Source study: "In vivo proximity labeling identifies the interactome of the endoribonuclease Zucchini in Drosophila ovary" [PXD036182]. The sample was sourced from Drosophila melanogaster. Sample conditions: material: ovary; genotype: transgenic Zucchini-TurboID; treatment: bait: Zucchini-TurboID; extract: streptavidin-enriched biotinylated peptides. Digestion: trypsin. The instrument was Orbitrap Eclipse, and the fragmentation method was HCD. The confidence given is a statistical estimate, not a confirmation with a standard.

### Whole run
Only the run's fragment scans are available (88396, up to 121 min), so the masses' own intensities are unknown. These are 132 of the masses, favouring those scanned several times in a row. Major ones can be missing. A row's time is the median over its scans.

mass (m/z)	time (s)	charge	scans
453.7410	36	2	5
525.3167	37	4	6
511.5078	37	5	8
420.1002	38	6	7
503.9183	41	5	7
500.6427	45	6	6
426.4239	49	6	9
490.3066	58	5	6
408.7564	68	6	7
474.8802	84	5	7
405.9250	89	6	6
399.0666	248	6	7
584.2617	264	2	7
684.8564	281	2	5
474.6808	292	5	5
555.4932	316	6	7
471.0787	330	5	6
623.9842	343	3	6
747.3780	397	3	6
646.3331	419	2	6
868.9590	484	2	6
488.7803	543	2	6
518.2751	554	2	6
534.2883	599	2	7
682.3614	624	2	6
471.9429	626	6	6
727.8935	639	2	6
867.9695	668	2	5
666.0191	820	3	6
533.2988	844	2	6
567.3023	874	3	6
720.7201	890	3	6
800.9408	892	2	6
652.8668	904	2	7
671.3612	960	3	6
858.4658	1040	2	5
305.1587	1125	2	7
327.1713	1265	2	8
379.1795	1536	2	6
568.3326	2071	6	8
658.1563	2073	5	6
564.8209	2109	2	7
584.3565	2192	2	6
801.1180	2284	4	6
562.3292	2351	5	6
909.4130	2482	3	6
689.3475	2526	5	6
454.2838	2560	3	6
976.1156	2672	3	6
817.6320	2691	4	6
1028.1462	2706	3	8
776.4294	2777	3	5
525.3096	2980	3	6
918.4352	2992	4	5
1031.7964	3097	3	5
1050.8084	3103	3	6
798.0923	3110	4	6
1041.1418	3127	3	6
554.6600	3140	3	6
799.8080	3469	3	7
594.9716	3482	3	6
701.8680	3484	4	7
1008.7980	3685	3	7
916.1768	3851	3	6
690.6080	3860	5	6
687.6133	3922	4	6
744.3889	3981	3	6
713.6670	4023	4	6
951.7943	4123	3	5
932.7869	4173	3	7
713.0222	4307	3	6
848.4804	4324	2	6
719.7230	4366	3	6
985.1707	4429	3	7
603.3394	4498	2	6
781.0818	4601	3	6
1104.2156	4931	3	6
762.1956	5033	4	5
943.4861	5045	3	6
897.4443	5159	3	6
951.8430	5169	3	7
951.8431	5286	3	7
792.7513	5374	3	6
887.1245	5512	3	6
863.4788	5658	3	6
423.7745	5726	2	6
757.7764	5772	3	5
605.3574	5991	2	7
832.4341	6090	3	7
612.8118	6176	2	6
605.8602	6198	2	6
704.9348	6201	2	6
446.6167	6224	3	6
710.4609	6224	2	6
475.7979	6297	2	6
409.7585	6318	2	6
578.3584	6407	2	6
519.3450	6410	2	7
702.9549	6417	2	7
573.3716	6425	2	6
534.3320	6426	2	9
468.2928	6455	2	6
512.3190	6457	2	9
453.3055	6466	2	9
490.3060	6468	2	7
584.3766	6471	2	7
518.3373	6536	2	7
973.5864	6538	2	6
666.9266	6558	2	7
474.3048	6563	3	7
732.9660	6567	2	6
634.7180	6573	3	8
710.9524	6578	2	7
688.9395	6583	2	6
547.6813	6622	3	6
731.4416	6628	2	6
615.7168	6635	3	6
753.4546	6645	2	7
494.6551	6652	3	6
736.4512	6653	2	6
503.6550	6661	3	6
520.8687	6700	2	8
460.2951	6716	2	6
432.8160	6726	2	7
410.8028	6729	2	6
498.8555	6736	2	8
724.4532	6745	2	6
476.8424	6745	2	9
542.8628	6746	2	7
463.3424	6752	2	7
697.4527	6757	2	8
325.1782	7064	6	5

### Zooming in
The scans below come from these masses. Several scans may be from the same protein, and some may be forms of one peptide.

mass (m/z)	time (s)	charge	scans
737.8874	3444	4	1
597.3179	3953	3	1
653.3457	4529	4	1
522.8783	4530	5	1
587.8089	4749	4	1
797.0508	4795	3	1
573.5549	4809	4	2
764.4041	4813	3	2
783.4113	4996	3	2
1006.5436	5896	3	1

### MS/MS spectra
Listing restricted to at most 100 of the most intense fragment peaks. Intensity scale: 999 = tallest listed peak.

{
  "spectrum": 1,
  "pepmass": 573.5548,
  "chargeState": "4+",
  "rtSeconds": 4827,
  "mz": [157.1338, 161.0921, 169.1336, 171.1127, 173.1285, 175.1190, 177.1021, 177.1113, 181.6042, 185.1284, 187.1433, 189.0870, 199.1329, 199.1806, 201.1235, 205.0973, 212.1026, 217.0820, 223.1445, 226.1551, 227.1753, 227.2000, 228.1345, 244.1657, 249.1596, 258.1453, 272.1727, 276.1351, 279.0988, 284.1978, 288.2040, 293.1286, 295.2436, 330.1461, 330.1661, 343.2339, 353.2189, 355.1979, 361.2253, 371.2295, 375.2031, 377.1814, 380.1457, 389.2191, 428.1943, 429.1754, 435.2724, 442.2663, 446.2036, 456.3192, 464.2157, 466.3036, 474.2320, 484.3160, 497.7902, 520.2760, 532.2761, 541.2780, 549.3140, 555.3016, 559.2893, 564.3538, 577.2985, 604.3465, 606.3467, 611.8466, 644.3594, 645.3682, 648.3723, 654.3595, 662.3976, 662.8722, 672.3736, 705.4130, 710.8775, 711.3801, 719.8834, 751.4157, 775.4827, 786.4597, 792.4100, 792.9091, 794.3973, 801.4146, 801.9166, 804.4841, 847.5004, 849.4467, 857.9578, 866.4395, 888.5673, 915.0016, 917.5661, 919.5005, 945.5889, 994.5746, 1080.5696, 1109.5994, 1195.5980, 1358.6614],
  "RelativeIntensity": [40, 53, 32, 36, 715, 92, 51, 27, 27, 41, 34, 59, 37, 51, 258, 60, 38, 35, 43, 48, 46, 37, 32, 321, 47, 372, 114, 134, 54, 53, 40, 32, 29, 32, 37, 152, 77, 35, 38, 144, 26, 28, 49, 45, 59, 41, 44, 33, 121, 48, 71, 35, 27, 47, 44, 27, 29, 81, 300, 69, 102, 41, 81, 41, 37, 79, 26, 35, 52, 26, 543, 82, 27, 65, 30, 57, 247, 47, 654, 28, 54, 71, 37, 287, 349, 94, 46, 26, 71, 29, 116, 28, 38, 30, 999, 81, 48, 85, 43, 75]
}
Matches:
1. STGFALIYDTLDFAKKFEPK, confident, 99%
Ions assigned: 244.1657 y2; 520.2760 y4; 648.3723 y5; 847.5004 y7; 994.5746 y8; 497.7902 y8(2+); 1109.5994 y9; 555.3016 y9(2+); 611.8466 y10(2+); 719.8834 y12(2+); 801.4146 y13(2+); 857.9578 y14(2+); 189.0870 b2; 464.2157 b5; 577.2985 b6; 226.1551 y2-18; 355.1979 y3-18; 710.8775 y12-18(2+); 792.4100 y13-18(2+); 792.9091 y13-17(2+); 849.4467 y14-17(2+); 446.2036 b5-18; 559.2893 b6-18; 672.3736 b7-18; 161.0921 a2; 276.1351 internal GFA; 330.1661 internal DTL; 377.1814 internal TGFA; 380.1457 internal YDT; 389.2191 internal GFAL; 801.9166 y13(2+) M+1

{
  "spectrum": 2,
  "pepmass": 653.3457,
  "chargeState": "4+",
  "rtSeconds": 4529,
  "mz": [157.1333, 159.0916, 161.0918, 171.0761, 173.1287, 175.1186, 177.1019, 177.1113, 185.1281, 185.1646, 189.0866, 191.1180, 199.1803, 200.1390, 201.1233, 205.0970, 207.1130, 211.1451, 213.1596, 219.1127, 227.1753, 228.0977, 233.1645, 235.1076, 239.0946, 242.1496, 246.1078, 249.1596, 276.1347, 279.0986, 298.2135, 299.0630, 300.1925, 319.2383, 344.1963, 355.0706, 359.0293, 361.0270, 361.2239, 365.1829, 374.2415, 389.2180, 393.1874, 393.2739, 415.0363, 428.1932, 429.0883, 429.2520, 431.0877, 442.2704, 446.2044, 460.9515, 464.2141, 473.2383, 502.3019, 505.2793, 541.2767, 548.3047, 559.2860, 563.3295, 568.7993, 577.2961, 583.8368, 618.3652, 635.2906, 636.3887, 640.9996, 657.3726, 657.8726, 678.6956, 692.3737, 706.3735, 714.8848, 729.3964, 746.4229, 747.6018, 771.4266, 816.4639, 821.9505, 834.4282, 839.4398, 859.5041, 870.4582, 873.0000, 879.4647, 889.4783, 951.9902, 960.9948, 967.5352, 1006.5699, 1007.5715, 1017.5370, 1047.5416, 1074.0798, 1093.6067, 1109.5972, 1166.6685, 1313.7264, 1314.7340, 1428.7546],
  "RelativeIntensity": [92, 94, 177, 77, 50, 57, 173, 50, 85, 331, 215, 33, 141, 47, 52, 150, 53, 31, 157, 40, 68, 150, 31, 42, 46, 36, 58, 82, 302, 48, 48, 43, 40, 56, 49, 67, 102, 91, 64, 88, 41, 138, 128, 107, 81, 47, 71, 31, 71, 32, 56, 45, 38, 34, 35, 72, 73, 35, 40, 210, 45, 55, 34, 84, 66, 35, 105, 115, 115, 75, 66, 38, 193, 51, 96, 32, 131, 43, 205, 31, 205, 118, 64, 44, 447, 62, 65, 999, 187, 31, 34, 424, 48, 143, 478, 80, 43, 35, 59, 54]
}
Compared with scan 1, the neutral mass is about 319.16 Da heavier. The peaks in common include scan 1's b2, b5 and b6. Shifted by that mass: that scan's y2 to 563.3295 (y4 here), y4 to 839.4398 (y6 here), y5 to 967.5352 (y7 here), y7 to 1166.6685 (y9 here), y8 to 1313.7264 (y10 here).
Matches:
1. STGFALIYDTLDFAKKFEPKYR, confident, 99%
Ions assigned: 175.1186 y1; 563.3295 y4; 692.3737 y5; 839.4398 y6; 967.5352 y7; 1166.6685 y9; 583.8368 y9(2+); 1313.7264 y10; 657.3726 y10(2+); 1428.7546 y11; 714.8848 y11(2+); 771.4266 y12(2+); 821.9505 y13(2+); 548.3047 y13(3+); 879.4647 y14(2+); 960.9948 y15(2+); 640.9996 y15(3+); 1017.5370 y16(2+); 678.6956 y16(3+); 1074.0798 y17(2+); 1109.5972 y18(2+); 189.0866 b2; 246.1078 b3; 464.2141 b5; 577.2961 b6; 706.3735 y11-17(2+); 870.4582 y14-18(2+); 951.9902 y15-18(2+); 171.0761 b2-18; 228.0977 b3-18; 446.2044 b5-18; 559.2860 b6-18; 161.0918 a2; 157.1333 internal AL-28; 177.1019 internal GF-28; 185.1281 internal AL; 191.1180 internal FA-28; 199.1803 internal LI-28; 200.1390 internal AK; 205.0970 internal GF; 219.1127 internal FA; 227.1753 internal LI; 276.1347 internal GFA; 279.0986 internal YD; 298.2135 internal ALI; 389.2180 internal PKY; 657.8726 y10(2+) M+1
Looks chimeric with: VISFLQLMNLK, 2+, precursor 653.38. Ions: 213.1596 b2; 300.1925 b3; 374.2415 y3; 505.2793 y4; 618.3652 y5; 746.4229 y6; 859.5041 y7; 1006.5699 y8; 1093.6067 y9

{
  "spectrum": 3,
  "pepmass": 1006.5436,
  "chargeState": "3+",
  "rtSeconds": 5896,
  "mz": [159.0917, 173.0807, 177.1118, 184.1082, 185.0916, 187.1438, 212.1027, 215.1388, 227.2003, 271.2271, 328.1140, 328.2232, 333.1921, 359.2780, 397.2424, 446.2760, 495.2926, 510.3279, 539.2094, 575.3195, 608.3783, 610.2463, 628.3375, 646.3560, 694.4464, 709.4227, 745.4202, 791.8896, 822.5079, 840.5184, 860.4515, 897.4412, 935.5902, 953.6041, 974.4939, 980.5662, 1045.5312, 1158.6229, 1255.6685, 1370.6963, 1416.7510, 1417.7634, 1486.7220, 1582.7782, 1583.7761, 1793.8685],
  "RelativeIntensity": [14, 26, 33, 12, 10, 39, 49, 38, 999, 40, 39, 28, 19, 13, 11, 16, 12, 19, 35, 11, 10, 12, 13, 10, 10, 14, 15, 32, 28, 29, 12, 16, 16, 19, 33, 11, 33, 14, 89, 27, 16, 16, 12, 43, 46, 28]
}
Matches:
1. TILLSIQALLSAPNPDDPLANDVAELWK, confident, 99%
Ions assigned: 333.1921 y2; 446.2760 y3; 575.3195 y4; 646.3560 y5; 745.4202 y6; 860.4515 y7; 974.4939 y8; 1045.5312 y9; 1158.6229 y10; 1255.6685 y11; 628.3375 y11(2+); 1370.6963 y12; 1582.7782 y14; 791.8896 y14(2+); 1793.8685 y16; 897.4412 y16(2+); 215.1388 b2; 328.2232 b3; 840.5184 b8; 953.6041 b9; 510.3279 b5-18; 822.5079 b8-18; 935.5902 b9-18; 187.1438 a2; 328.1140 internal PDD; 539.2094 internal PNPDD; 159.0917 immonium W; 1583.7761 y14 M+1

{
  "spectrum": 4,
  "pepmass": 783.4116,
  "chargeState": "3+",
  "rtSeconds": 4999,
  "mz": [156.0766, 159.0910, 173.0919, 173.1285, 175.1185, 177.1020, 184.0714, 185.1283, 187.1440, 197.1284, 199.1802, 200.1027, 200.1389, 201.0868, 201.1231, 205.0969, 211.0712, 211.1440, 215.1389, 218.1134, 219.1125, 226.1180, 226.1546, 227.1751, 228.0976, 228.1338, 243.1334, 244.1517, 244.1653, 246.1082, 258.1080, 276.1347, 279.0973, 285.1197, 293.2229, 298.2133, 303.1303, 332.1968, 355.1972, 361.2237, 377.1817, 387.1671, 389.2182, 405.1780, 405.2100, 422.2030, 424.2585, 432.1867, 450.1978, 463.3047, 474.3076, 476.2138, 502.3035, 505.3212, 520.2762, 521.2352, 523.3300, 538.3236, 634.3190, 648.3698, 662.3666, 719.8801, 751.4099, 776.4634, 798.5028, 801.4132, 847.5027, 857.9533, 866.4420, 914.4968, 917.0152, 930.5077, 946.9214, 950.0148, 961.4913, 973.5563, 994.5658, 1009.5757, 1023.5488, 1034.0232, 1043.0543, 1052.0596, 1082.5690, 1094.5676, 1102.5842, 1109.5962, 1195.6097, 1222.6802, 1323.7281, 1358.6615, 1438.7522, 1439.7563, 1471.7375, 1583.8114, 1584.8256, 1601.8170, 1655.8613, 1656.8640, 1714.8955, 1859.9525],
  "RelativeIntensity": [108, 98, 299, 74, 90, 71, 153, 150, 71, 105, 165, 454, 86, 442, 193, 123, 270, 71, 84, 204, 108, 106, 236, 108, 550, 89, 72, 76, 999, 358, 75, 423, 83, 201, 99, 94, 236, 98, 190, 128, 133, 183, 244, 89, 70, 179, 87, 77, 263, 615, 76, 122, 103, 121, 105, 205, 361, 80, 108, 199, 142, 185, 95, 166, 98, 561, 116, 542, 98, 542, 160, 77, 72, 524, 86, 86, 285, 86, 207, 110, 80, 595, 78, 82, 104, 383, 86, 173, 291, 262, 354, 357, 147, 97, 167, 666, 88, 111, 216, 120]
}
Relative to scan 1, this peptide measures about 57.02 Da heavier. Shared peaks include that scan's y4, y5, y7, y8, y9, y12(2+), y13(2+) and y14(2+). Shifted by that mass: scan 1's b2 to 246.1082, b5 to 521.2352, b6 to 634.3190.
Matches:
1. (+57.02)-STGFALIYDTLDFAKKFEPK, leaning, 70%
Ions assigned: 244.1653 y2; 520.2762 y4; 648.3698 y5; 776.4634 y6; 847.5027 y7; 424.2585 y7(2+); 994.5658 y8; 1109.5962 y9; 1222.6802 y10; 1323.7281 y11; 662.3666 y11(2+); 1438.7522 y12; 719.8801 y12(2+); 1601.8170 y13; 801.4132 y13(2+); 1714.8955 y14; 857.9533 y14(2+); 914.4968 y15(2+); 950.0148 y16(2+); 1023.5488 y17(2+); 1052.0596 y18(2+); 1102.5842 y19(2+); 246.1082 b2; 303.1303 b3; 450.1978 b4; 521.2352 b5; 634.3190 b6; 226.1546 y2-18; 355.1972 y3-18; 1583.8114 y13-18; 1043.0543 y18-18(2+); 228.0976 b2-18; 285.1197 b3-18; 432.1867 b4-18; 218.1134 a2; 422.2030 a4; 177.1020 internal GF-28; 185.1283 internal AL; 187.1440 internal TL-28; 197.1284 internal TL-18; 199.1802 internal LI-28; 200.1389 internal AK; 205.0969 internal GF; 215.1389 internal TL; 219.1125 internal FA; 227.1751 internal LI; 276.1347 internal GFA; 279.0973 internal YD; 298.2133 internal ALI; 332.1968 internal FAL; 377.1817 internal TGFA; 389.2182 internal GFAL; 405.2100 internal KFE; 1439.7563 y12 M+1; 1584.8256 y13-18 M+1

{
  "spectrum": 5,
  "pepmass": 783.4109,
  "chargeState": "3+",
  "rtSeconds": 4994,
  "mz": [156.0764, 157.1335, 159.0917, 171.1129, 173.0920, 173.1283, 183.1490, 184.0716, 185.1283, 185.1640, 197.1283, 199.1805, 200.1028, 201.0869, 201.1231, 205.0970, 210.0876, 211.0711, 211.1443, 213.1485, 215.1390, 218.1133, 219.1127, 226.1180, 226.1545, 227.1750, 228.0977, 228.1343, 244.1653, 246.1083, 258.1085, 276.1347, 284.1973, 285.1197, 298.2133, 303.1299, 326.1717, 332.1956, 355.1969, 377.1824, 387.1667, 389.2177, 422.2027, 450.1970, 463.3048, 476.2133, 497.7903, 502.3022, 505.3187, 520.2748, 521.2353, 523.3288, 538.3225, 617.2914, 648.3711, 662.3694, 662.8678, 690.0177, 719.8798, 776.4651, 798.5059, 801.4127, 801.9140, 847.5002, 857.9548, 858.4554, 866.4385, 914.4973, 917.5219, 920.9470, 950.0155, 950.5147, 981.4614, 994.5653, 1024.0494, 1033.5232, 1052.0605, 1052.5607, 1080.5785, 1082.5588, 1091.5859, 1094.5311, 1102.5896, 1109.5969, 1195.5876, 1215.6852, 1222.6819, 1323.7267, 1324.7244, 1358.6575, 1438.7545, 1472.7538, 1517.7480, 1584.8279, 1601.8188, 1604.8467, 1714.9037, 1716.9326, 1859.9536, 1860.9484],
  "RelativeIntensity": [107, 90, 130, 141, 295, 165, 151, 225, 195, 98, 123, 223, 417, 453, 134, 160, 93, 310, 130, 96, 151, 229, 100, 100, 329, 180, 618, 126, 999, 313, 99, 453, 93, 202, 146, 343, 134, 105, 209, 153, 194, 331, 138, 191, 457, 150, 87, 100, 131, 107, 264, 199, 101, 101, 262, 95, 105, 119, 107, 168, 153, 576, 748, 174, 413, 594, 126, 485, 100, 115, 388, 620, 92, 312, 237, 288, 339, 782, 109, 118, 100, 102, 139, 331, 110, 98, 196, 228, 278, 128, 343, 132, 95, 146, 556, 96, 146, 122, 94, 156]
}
Against scan 1, this peptide measures about 57.02 Da heavier. The peaks in common include that scan's y5, y7, y8, y8(2+), y9, y12(2+), y13(2+) and y14(2+). Shifted by that mass: scan 1's b2 to 246.1083, b5 to 521.2353.
Matches:
1. (+57.02)-STGFALIYDTLDFAKKFEPK, leaning, 75%
Ions assigned: 244.1653 y2; 520.2748 y4; 648.3711 y5; 776.4651 y6; 847.5002 y7; 994.5653 y8; 497.7903 y8(2+); 1109.5969 y9; 1222.6819 y10; 1323.7267 y11; 662.3694 y11(2+); 1438.7545 y12; 719.8798 y12(2+); 1601.8188 y13; 801.4127 y13(2+); 1714.9037 y14; 857.9548 y14(2+); 914.4973 y15(2+); 950.0155 y16(2+); 1052.0605 y18(2+); 1102.5896 y19(2+); 246.1083 b2; 303.1299 b3; 450.1970 b4; 521.2353 b5; 226.1545 y2-18; 355.1969 y3-18; 1091.5859 y9-18; 228.0977 b2-18; 285.1197 b3-18; 218.1133 a2; 422.2027 a4; 276.1347 internal GFA; 298.2133 internal ALI; 332.1956 internal FAL; 377.1824 internal TGFA; 389.2177 internal GFAL; 662.8678 y11(2+) M+1; 801.9140 y13(2+) M+1; 858.4554 y14(2+) M+1; 950.5147 y16(2+) M+1; 1052.5607 y18(2+) M+1; 1324.7244 y11 M+1

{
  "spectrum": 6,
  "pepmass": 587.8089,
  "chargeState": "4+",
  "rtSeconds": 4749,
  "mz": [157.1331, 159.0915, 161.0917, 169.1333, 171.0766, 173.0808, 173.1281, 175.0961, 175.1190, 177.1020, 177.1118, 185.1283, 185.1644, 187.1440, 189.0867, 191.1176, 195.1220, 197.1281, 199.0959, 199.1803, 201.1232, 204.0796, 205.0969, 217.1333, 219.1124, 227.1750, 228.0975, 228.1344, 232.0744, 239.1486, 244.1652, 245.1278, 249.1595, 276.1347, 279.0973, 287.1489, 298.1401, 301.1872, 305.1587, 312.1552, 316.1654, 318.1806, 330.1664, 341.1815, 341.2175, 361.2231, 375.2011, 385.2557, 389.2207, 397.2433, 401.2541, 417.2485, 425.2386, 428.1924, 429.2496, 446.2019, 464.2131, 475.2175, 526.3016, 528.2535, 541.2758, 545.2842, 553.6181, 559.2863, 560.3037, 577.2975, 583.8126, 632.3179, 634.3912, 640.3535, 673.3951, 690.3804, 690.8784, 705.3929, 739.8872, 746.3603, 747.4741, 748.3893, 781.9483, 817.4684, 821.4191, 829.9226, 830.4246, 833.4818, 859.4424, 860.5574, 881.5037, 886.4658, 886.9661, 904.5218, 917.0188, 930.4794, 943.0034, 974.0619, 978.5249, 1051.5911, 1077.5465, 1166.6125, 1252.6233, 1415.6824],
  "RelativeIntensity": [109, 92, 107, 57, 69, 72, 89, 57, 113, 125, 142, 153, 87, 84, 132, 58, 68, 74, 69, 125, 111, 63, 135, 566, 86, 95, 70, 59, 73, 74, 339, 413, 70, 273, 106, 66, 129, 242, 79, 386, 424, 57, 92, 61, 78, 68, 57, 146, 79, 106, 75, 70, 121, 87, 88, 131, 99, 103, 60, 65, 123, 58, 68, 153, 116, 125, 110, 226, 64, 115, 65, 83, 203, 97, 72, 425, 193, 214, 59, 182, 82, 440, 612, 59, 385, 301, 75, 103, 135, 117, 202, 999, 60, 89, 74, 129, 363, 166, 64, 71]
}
Against scan 1, this peptide measures about 57.02 Da heavier. Shared peaks include scan 1's b2, b5, b6 and y2. Moved by the same mass, divided by the ion's charge: scan 1's y5 to 705.3929, y7 to 904.5218, y8 to 1051.5911, y8(2+) to 526.3016, y9 to 1166.6125.
Matches:
1. STGFALIYDTLDFAKK(+57.02)FEPK, tentative, 55%
2. STGFALIYDTLDFAKKFEPK(+57.02), doubtful, 15%
The fragments leave the site open.
Ions assigned (best match): 244.1652 y2; 705.3929 y5; 833.4818 y6; 417.2485 y6(2+); 904.5218 y7; 1051.5911 y8; 526.3016 y8(2+); 1166.6125 y9; 583.8126 y9(2+); 640.3535 y10(2+); 690.8784 y11(2+); 748.3893 y12(2+); 829.9226 y13(2+); 553.6181 y13(3+); 886.4658 y14(2+); 943.0034 y15(2+); 978.5249 y16(2+); 189.0867 b2; 464.2131 b5; 577.2975 b6; 690.3804 b7; 171.0766 b2-18; 228.0975 b3-18; 446.2019 b5-18; 559.2863 b6-18; 161.0917 a2; 276.1347 internal GFA; 312.1552 internal DTL-18; 330.1664 internal DTL; 385.2557 internal AKK(+57.02); 389.2207 internal GFAL; 830.4246 y13(2+) M+1; 886.9661 y14(2+) M+1

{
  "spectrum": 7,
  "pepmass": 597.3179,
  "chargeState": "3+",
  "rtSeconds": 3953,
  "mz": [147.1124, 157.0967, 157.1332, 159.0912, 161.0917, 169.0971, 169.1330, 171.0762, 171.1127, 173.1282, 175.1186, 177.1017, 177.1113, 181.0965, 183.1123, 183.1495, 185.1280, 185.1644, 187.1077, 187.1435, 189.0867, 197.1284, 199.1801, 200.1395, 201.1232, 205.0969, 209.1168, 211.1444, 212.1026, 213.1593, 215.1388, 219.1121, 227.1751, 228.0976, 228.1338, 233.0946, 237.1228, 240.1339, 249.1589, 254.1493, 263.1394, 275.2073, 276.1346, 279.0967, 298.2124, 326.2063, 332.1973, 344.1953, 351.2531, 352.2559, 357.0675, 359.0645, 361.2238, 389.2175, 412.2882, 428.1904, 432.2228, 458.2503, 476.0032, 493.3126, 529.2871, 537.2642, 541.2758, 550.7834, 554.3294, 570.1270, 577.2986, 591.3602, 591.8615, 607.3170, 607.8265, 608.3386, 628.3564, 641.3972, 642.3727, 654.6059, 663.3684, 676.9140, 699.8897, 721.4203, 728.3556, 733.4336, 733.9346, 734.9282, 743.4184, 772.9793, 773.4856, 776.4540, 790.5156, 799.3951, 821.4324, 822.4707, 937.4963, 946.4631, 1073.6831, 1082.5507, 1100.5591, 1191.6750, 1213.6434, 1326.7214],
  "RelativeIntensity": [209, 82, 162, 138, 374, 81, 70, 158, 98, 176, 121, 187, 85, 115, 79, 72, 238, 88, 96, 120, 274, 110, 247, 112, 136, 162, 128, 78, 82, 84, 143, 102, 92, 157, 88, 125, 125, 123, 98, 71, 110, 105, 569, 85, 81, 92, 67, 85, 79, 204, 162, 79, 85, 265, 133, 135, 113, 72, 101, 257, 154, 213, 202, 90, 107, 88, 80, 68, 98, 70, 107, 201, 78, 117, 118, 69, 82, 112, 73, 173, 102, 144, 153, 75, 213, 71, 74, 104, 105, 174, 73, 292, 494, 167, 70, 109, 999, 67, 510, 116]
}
Relative to scan 1, this peptide measures about 501.26 Da lighter. Shared peaks include that scan's b2 and b6. Moved by the same mass, divided by the ion's charge: scan 1's y5 to 147.1124 (y1 here), y8 to 493.3126 (y4 here), y9 to 608.3386 (y5 here), y13(2+) to 550.7834 (y9(2+) here).
Matches:
1. STGFALIYDTLDFAKK, confident, 99%
Ions assigned: 147.1124 y1; 275.2073 y2; 493.3126 y4; 608.3386 y5; 721.4203 y6; 822.4707 y7; 937.4963 y8; 1100.5591 y9; 550.7834 y9(2+); 1213.6434 y10; 1326.7214 y11; 189.0867 b2; 577.2986 b6; 1082.5507 y9-18; 171.0762 b2-18; 228.0976 b3-18; 161.0917 a2; 276.1346 internal GFA; 298.2124 internal ALI; 332.1973 internal FAL; 389.2175 internal GFAL

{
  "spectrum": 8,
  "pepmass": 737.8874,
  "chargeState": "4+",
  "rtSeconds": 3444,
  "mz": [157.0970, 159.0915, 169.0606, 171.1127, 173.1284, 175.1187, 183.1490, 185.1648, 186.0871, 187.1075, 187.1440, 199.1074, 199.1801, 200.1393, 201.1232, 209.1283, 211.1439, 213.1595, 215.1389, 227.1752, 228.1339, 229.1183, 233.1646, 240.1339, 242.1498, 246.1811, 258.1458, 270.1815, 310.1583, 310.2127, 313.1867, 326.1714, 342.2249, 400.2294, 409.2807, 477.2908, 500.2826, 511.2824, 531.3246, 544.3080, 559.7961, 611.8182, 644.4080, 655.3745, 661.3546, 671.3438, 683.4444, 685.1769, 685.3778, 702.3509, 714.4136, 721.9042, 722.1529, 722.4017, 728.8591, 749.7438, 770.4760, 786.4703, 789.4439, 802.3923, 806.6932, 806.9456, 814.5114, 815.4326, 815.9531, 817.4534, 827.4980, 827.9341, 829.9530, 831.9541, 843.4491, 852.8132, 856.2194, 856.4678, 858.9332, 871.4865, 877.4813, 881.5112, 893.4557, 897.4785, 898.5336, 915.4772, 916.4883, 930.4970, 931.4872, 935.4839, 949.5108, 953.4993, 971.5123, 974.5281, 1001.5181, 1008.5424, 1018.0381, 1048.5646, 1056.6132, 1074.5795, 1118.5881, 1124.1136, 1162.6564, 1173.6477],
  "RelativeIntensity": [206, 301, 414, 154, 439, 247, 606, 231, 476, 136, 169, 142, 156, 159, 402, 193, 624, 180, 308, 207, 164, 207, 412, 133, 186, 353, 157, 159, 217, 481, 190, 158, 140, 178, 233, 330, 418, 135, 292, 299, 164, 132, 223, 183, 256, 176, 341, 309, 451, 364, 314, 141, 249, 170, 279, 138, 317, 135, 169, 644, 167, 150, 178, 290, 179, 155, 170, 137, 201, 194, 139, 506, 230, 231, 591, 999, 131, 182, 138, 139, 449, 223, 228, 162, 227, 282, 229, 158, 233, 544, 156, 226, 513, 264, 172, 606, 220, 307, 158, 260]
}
Matches:
1. GVLTTEKQNFLLFDMTTHPLSDNVVK with an M+1 precursor, confident, 99%
Ions assigned: 246.1811 y2; 173.1284 y3(2+); 661.3546 y6; 871.4865 y8; 1008.5424 y9; 671.3438 y12(2+); 728.8591 y13(2+); 802.3923 y14(2+); 858.9332 y15(2+); 915.4772 y16(2+); 893.4557 y23(3+); 157.0970 b2; 270.1815 b3; 971.5123 b9; 1118.5881 b10; 559.7961 b10(2+); 953.4993 b9-18; 313.1867 internal NVV

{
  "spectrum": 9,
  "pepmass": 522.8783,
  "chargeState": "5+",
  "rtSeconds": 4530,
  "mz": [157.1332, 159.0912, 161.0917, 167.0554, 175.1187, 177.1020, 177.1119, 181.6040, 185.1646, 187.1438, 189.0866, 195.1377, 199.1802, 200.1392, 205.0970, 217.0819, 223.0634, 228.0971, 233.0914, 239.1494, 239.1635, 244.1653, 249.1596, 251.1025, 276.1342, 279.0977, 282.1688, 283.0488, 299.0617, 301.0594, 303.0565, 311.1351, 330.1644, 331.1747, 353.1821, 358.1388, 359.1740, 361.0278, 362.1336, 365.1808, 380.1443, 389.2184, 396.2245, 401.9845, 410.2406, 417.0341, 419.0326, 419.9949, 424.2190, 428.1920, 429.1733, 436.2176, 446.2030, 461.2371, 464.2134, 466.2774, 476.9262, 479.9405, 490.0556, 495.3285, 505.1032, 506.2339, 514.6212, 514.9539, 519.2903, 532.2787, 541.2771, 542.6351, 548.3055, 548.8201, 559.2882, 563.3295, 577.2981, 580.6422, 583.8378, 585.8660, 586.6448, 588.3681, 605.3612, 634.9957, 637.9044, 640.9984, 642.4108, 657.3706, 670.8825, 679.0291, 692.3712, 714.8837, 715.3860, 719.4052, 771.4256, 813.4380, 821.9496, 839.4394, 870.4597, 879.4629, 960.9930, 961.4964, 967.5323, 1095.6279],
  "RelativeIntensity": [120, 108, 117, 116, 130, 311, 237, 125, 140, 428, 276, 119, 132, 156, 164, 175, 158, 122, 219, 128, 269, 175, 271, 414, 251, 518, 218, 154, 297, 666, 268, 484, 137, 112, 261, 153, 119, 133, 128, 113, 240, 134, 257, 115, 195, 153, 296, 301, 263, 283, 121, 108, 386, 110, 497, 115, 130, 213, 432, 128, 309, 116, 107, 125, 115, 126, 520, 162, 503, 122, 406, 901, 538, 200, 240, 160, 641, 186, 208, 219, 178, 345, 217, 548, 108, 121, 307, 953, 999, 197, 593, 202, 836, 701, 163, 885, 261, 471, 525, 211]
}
Same neutral mass as scan 2, in a different charge state and at about the same time. Recurring here: that scan's y10(2+), y11(2+), y12(2+), y13(2+), y13(3+), y14(2+), y15(2+) and y15(3+).
Matches:
1. STGFALIYDTLDFAKKFEPKYR, confident, 99%
Ions assigned: 175.1187 y1; 466.2774 y3; 563.3295 y4; 282.1688 y4(2+); 692.3712 y5; 839.4394 y6; 967.5323 y7; 1095.6279 y8; 583.8378 y9(2+); 657.3706 y10(2+); 714.8837 y11(2+); 476.9262 y11(3+); 771.4256 y12(2+); 514.6212 y12(3+); 821.9496 y13(2+); 548.3055 y13(3+); 879.4629 y14(2+); 586.6448 y14(3+); 960.9930 y15(2+); 640.9984 y15(3+); 189.0866 b2; 464.2134 b5; 577.2981 b6; 813.4380 y13-17(2+); 870.4597 y14-18(2+); 228.0971 b3-18; 446.2030 b5-18; 559.2882 b6-18; 161.0917 a2; 436.2176 a5; 177.1020 internal GF-28; 200.1392 internal AK; 205.0970 internal GF; 217.0819 internal DT; 251.1025 internal YD-28; 276.1342 internal GFA; 279.0977 internal YD; 330.1644 internal DTL; 362.1336 internal YDT-18; 380.1443 internal YDT; 389.2184 internal PKY; 514.9539 y12(3+) M+1; 715.3860 y11(2+) M+1; 961.4964 y15(2+) M+1

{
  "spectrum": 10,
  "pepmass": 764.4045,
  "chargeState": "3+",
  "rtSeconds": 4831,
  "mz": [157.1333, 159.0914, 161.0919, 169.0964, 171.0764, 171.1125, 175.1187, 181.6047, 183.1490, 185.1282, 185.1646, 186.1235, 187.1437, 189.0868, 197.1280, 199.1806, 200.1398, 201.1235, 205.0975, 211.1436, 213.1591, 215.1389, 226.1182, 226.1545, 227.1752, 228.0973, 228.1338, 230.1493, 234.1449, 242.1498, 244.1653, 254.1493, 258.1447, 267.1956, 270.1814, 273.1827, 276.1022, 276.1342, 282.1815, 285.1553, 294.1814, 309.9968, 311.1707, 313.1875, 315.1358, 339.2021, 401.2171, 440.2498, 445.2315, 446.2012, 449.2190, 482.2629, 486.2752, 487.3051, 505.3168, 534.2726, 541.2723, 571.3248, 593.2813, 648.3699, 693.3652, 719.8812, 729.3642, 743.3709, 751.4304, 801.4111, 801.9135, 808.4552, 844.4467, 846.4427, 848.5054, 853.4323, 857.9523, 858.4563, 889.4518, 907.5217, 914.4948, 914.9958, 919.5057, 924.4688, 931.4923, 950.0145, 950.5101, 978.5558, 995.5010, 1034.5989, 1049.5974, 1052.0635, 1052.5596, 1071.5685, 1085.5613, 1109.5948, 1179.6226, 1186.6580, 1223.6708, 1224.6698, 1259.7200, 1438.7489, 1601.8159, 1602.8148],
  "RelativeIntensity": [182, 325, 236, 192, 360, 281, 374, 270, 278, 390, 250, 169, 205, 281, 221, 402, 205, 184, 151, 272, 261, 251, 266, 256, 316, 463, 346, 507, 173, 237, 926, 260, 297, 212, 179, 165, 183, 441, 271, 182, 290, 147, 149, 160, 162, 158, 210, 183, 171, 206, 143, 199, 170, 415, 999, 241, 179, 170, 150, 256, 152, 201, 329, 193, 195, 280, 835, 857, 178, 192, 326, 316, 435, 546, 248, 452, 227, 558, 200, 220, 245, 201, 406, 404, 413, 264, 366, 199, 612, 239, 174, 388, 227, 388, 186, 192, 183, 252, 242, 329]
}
Same neutral mass as scan 1, at another charge and at about the same time. The peaks in common include that scan's b2, y2, y5, y9, y12(2+), y13(2+) and y14(2+).
Matches:
1. STGFALIYDTLDFAKKFEPK, fairly confident, 90%
Ions assigned: 244.1653 y2; 648.3699 y5; 1109.5948 y9; 1438.7489 y12; 719.8812 y12(2+); 1601.8159 y13; 801.4111 y13(2+); 857.9523 y14(2+); 914.4948 y15(2+); 950.0145 y16(2+); 1052.0635 y18(2+); 189.0868 b2; 226.1545 y2-18; 171.0764 b2-18; 228.0973 b3-18; 446.2012 b5-18; 161.0919 a2; 858.4563 y14(2+) M+1; 950.5101 y16(2+) M+1; 1602.8148 y13 M+1

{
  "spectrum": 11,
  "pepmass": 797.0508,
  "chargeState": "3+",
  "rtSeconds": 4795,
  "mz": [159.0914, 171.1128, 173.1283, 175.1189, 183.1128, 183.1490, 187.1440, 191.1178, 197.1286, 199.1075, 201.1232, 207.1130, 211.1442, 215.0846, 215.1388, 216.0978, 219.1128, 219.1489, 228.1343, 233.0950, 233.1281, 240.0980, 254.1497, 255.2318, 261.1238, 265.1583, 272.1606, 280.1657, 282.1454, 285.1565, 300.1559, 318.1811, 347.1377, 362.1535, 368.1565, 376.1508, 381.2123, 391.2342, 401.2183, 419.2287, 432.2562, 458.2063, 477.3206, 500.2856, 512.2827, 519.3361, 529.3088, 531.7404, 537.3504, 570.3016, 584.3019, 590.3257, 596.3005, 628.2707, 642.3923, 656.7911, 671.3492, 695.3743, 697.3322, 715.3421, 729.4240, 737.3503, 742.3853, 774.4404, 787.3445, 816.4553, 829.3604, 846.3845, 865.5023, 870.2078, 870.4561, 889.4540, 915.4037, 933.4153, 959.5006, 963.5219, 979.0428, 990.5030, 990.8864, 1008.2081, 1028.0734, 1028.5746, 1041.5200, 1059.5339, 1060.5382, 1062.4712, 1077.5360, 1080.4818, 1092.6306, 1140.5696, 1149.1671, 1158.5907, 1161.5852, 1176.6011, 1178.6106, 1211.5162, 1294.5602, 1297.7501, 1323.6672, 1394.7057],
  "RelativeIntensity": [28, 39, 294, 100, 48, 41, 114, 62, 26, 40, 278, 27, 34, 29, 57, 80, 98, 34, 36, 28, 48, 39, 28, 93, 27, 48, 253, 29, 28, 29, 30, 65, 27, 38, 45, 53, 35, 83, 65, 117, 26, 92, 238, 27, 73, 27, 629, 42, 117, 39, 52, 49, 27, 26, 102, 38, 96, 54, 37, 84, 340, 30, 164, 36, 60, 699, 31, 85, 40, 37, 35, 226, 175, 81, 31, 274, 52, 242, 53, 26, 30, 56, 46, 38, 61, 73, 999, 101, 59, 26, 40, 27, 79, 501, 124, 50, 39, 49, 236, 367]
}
Matches:
1. TPTVNAMMSFMTNFSSLPSGLR, confident, 99%
Ions assigned: 175.1189 y1; 432.2562 y4; 529.3088 y5; 265.1583 y5(2+); 642.3923 y6; 729.4240 y7; 816.4553 y8; 963.5219 y9; 1178.6106 y11; 199.1075 b2; 300.1559 b3; 584.3019 b6; 715.3421 b7; 846.3845 b8; 933.4153 b9; 1080.4818 b10; 1211.5162 b11; 512.2827 y5-17; 1060.5382 y10-17; 1161.5852 y11-17; 282.1454 b3-18; 381.2123 b4-18; 697.3322 b7-18; 829.3604 b8-17; 915.4037 b9-18; 1062.4712 b10-18; 1294.5602 b12-18; 171.1128 a2; 272.1606 a3; 285.1565 internal VNA; 347.1377 internal MTN
Looks chimeric with: TVAFVSTFATFFTR, 2+, precursor 797.92. Ions: 201.1232 b2; 419.2287 b4; 570.3016 y4; 671.3492 y5; 742.3853 y6; 889.4540 y7; 990.5030 y8; 1077.5360 y9; 1176.6011 y10; 1323.6672 y11; 1394.7057 y12

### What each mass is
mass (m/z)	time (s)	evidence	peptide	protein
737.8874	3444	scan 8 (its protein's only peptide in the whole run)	GVLTTEKQNFLLFDMTTHPLSDNVVK with an M+1 precursor	sau (rests on one peptide)
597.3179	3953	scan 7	STGFALIYDTLDFAKK	RpS24
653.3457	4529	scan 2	STGFALIYDTLDFAKKFEPKYR	RpS24
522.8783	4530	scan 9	STGFALIYDTLDFAKKFEPKYR	RpS24
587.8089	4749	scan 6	STGFALIYDTLDFAKK(+57.02)FEPK (uncertain)	RpS24, if the peptide is right
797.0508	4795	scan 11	TPTVNAMMSFMTNFSSLPSGLR	Usp10
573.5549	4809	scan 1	STGFALIYDTLDFAKKFEPK	RpS24
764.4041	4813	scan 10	STGFALIYDTLDFAKKFEPK	RpS24
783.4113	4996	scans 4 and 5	(+57.02)-STGFALIYDTLDFAKKFEPK (uncertain)	RpS24, if the peptide is right
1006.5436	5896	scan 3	TILLSIQALLSAPNPDDPLANDVAELWK	ben

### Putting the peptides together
- Scans 1, 2, 7, 9 and 10: 3 peptides of 40S ribosomal protein S24 (RpS24, Q9W229). These scans cover residues 70-91 of its 131 residues. Scans 4, 5 and 6 may belong here too.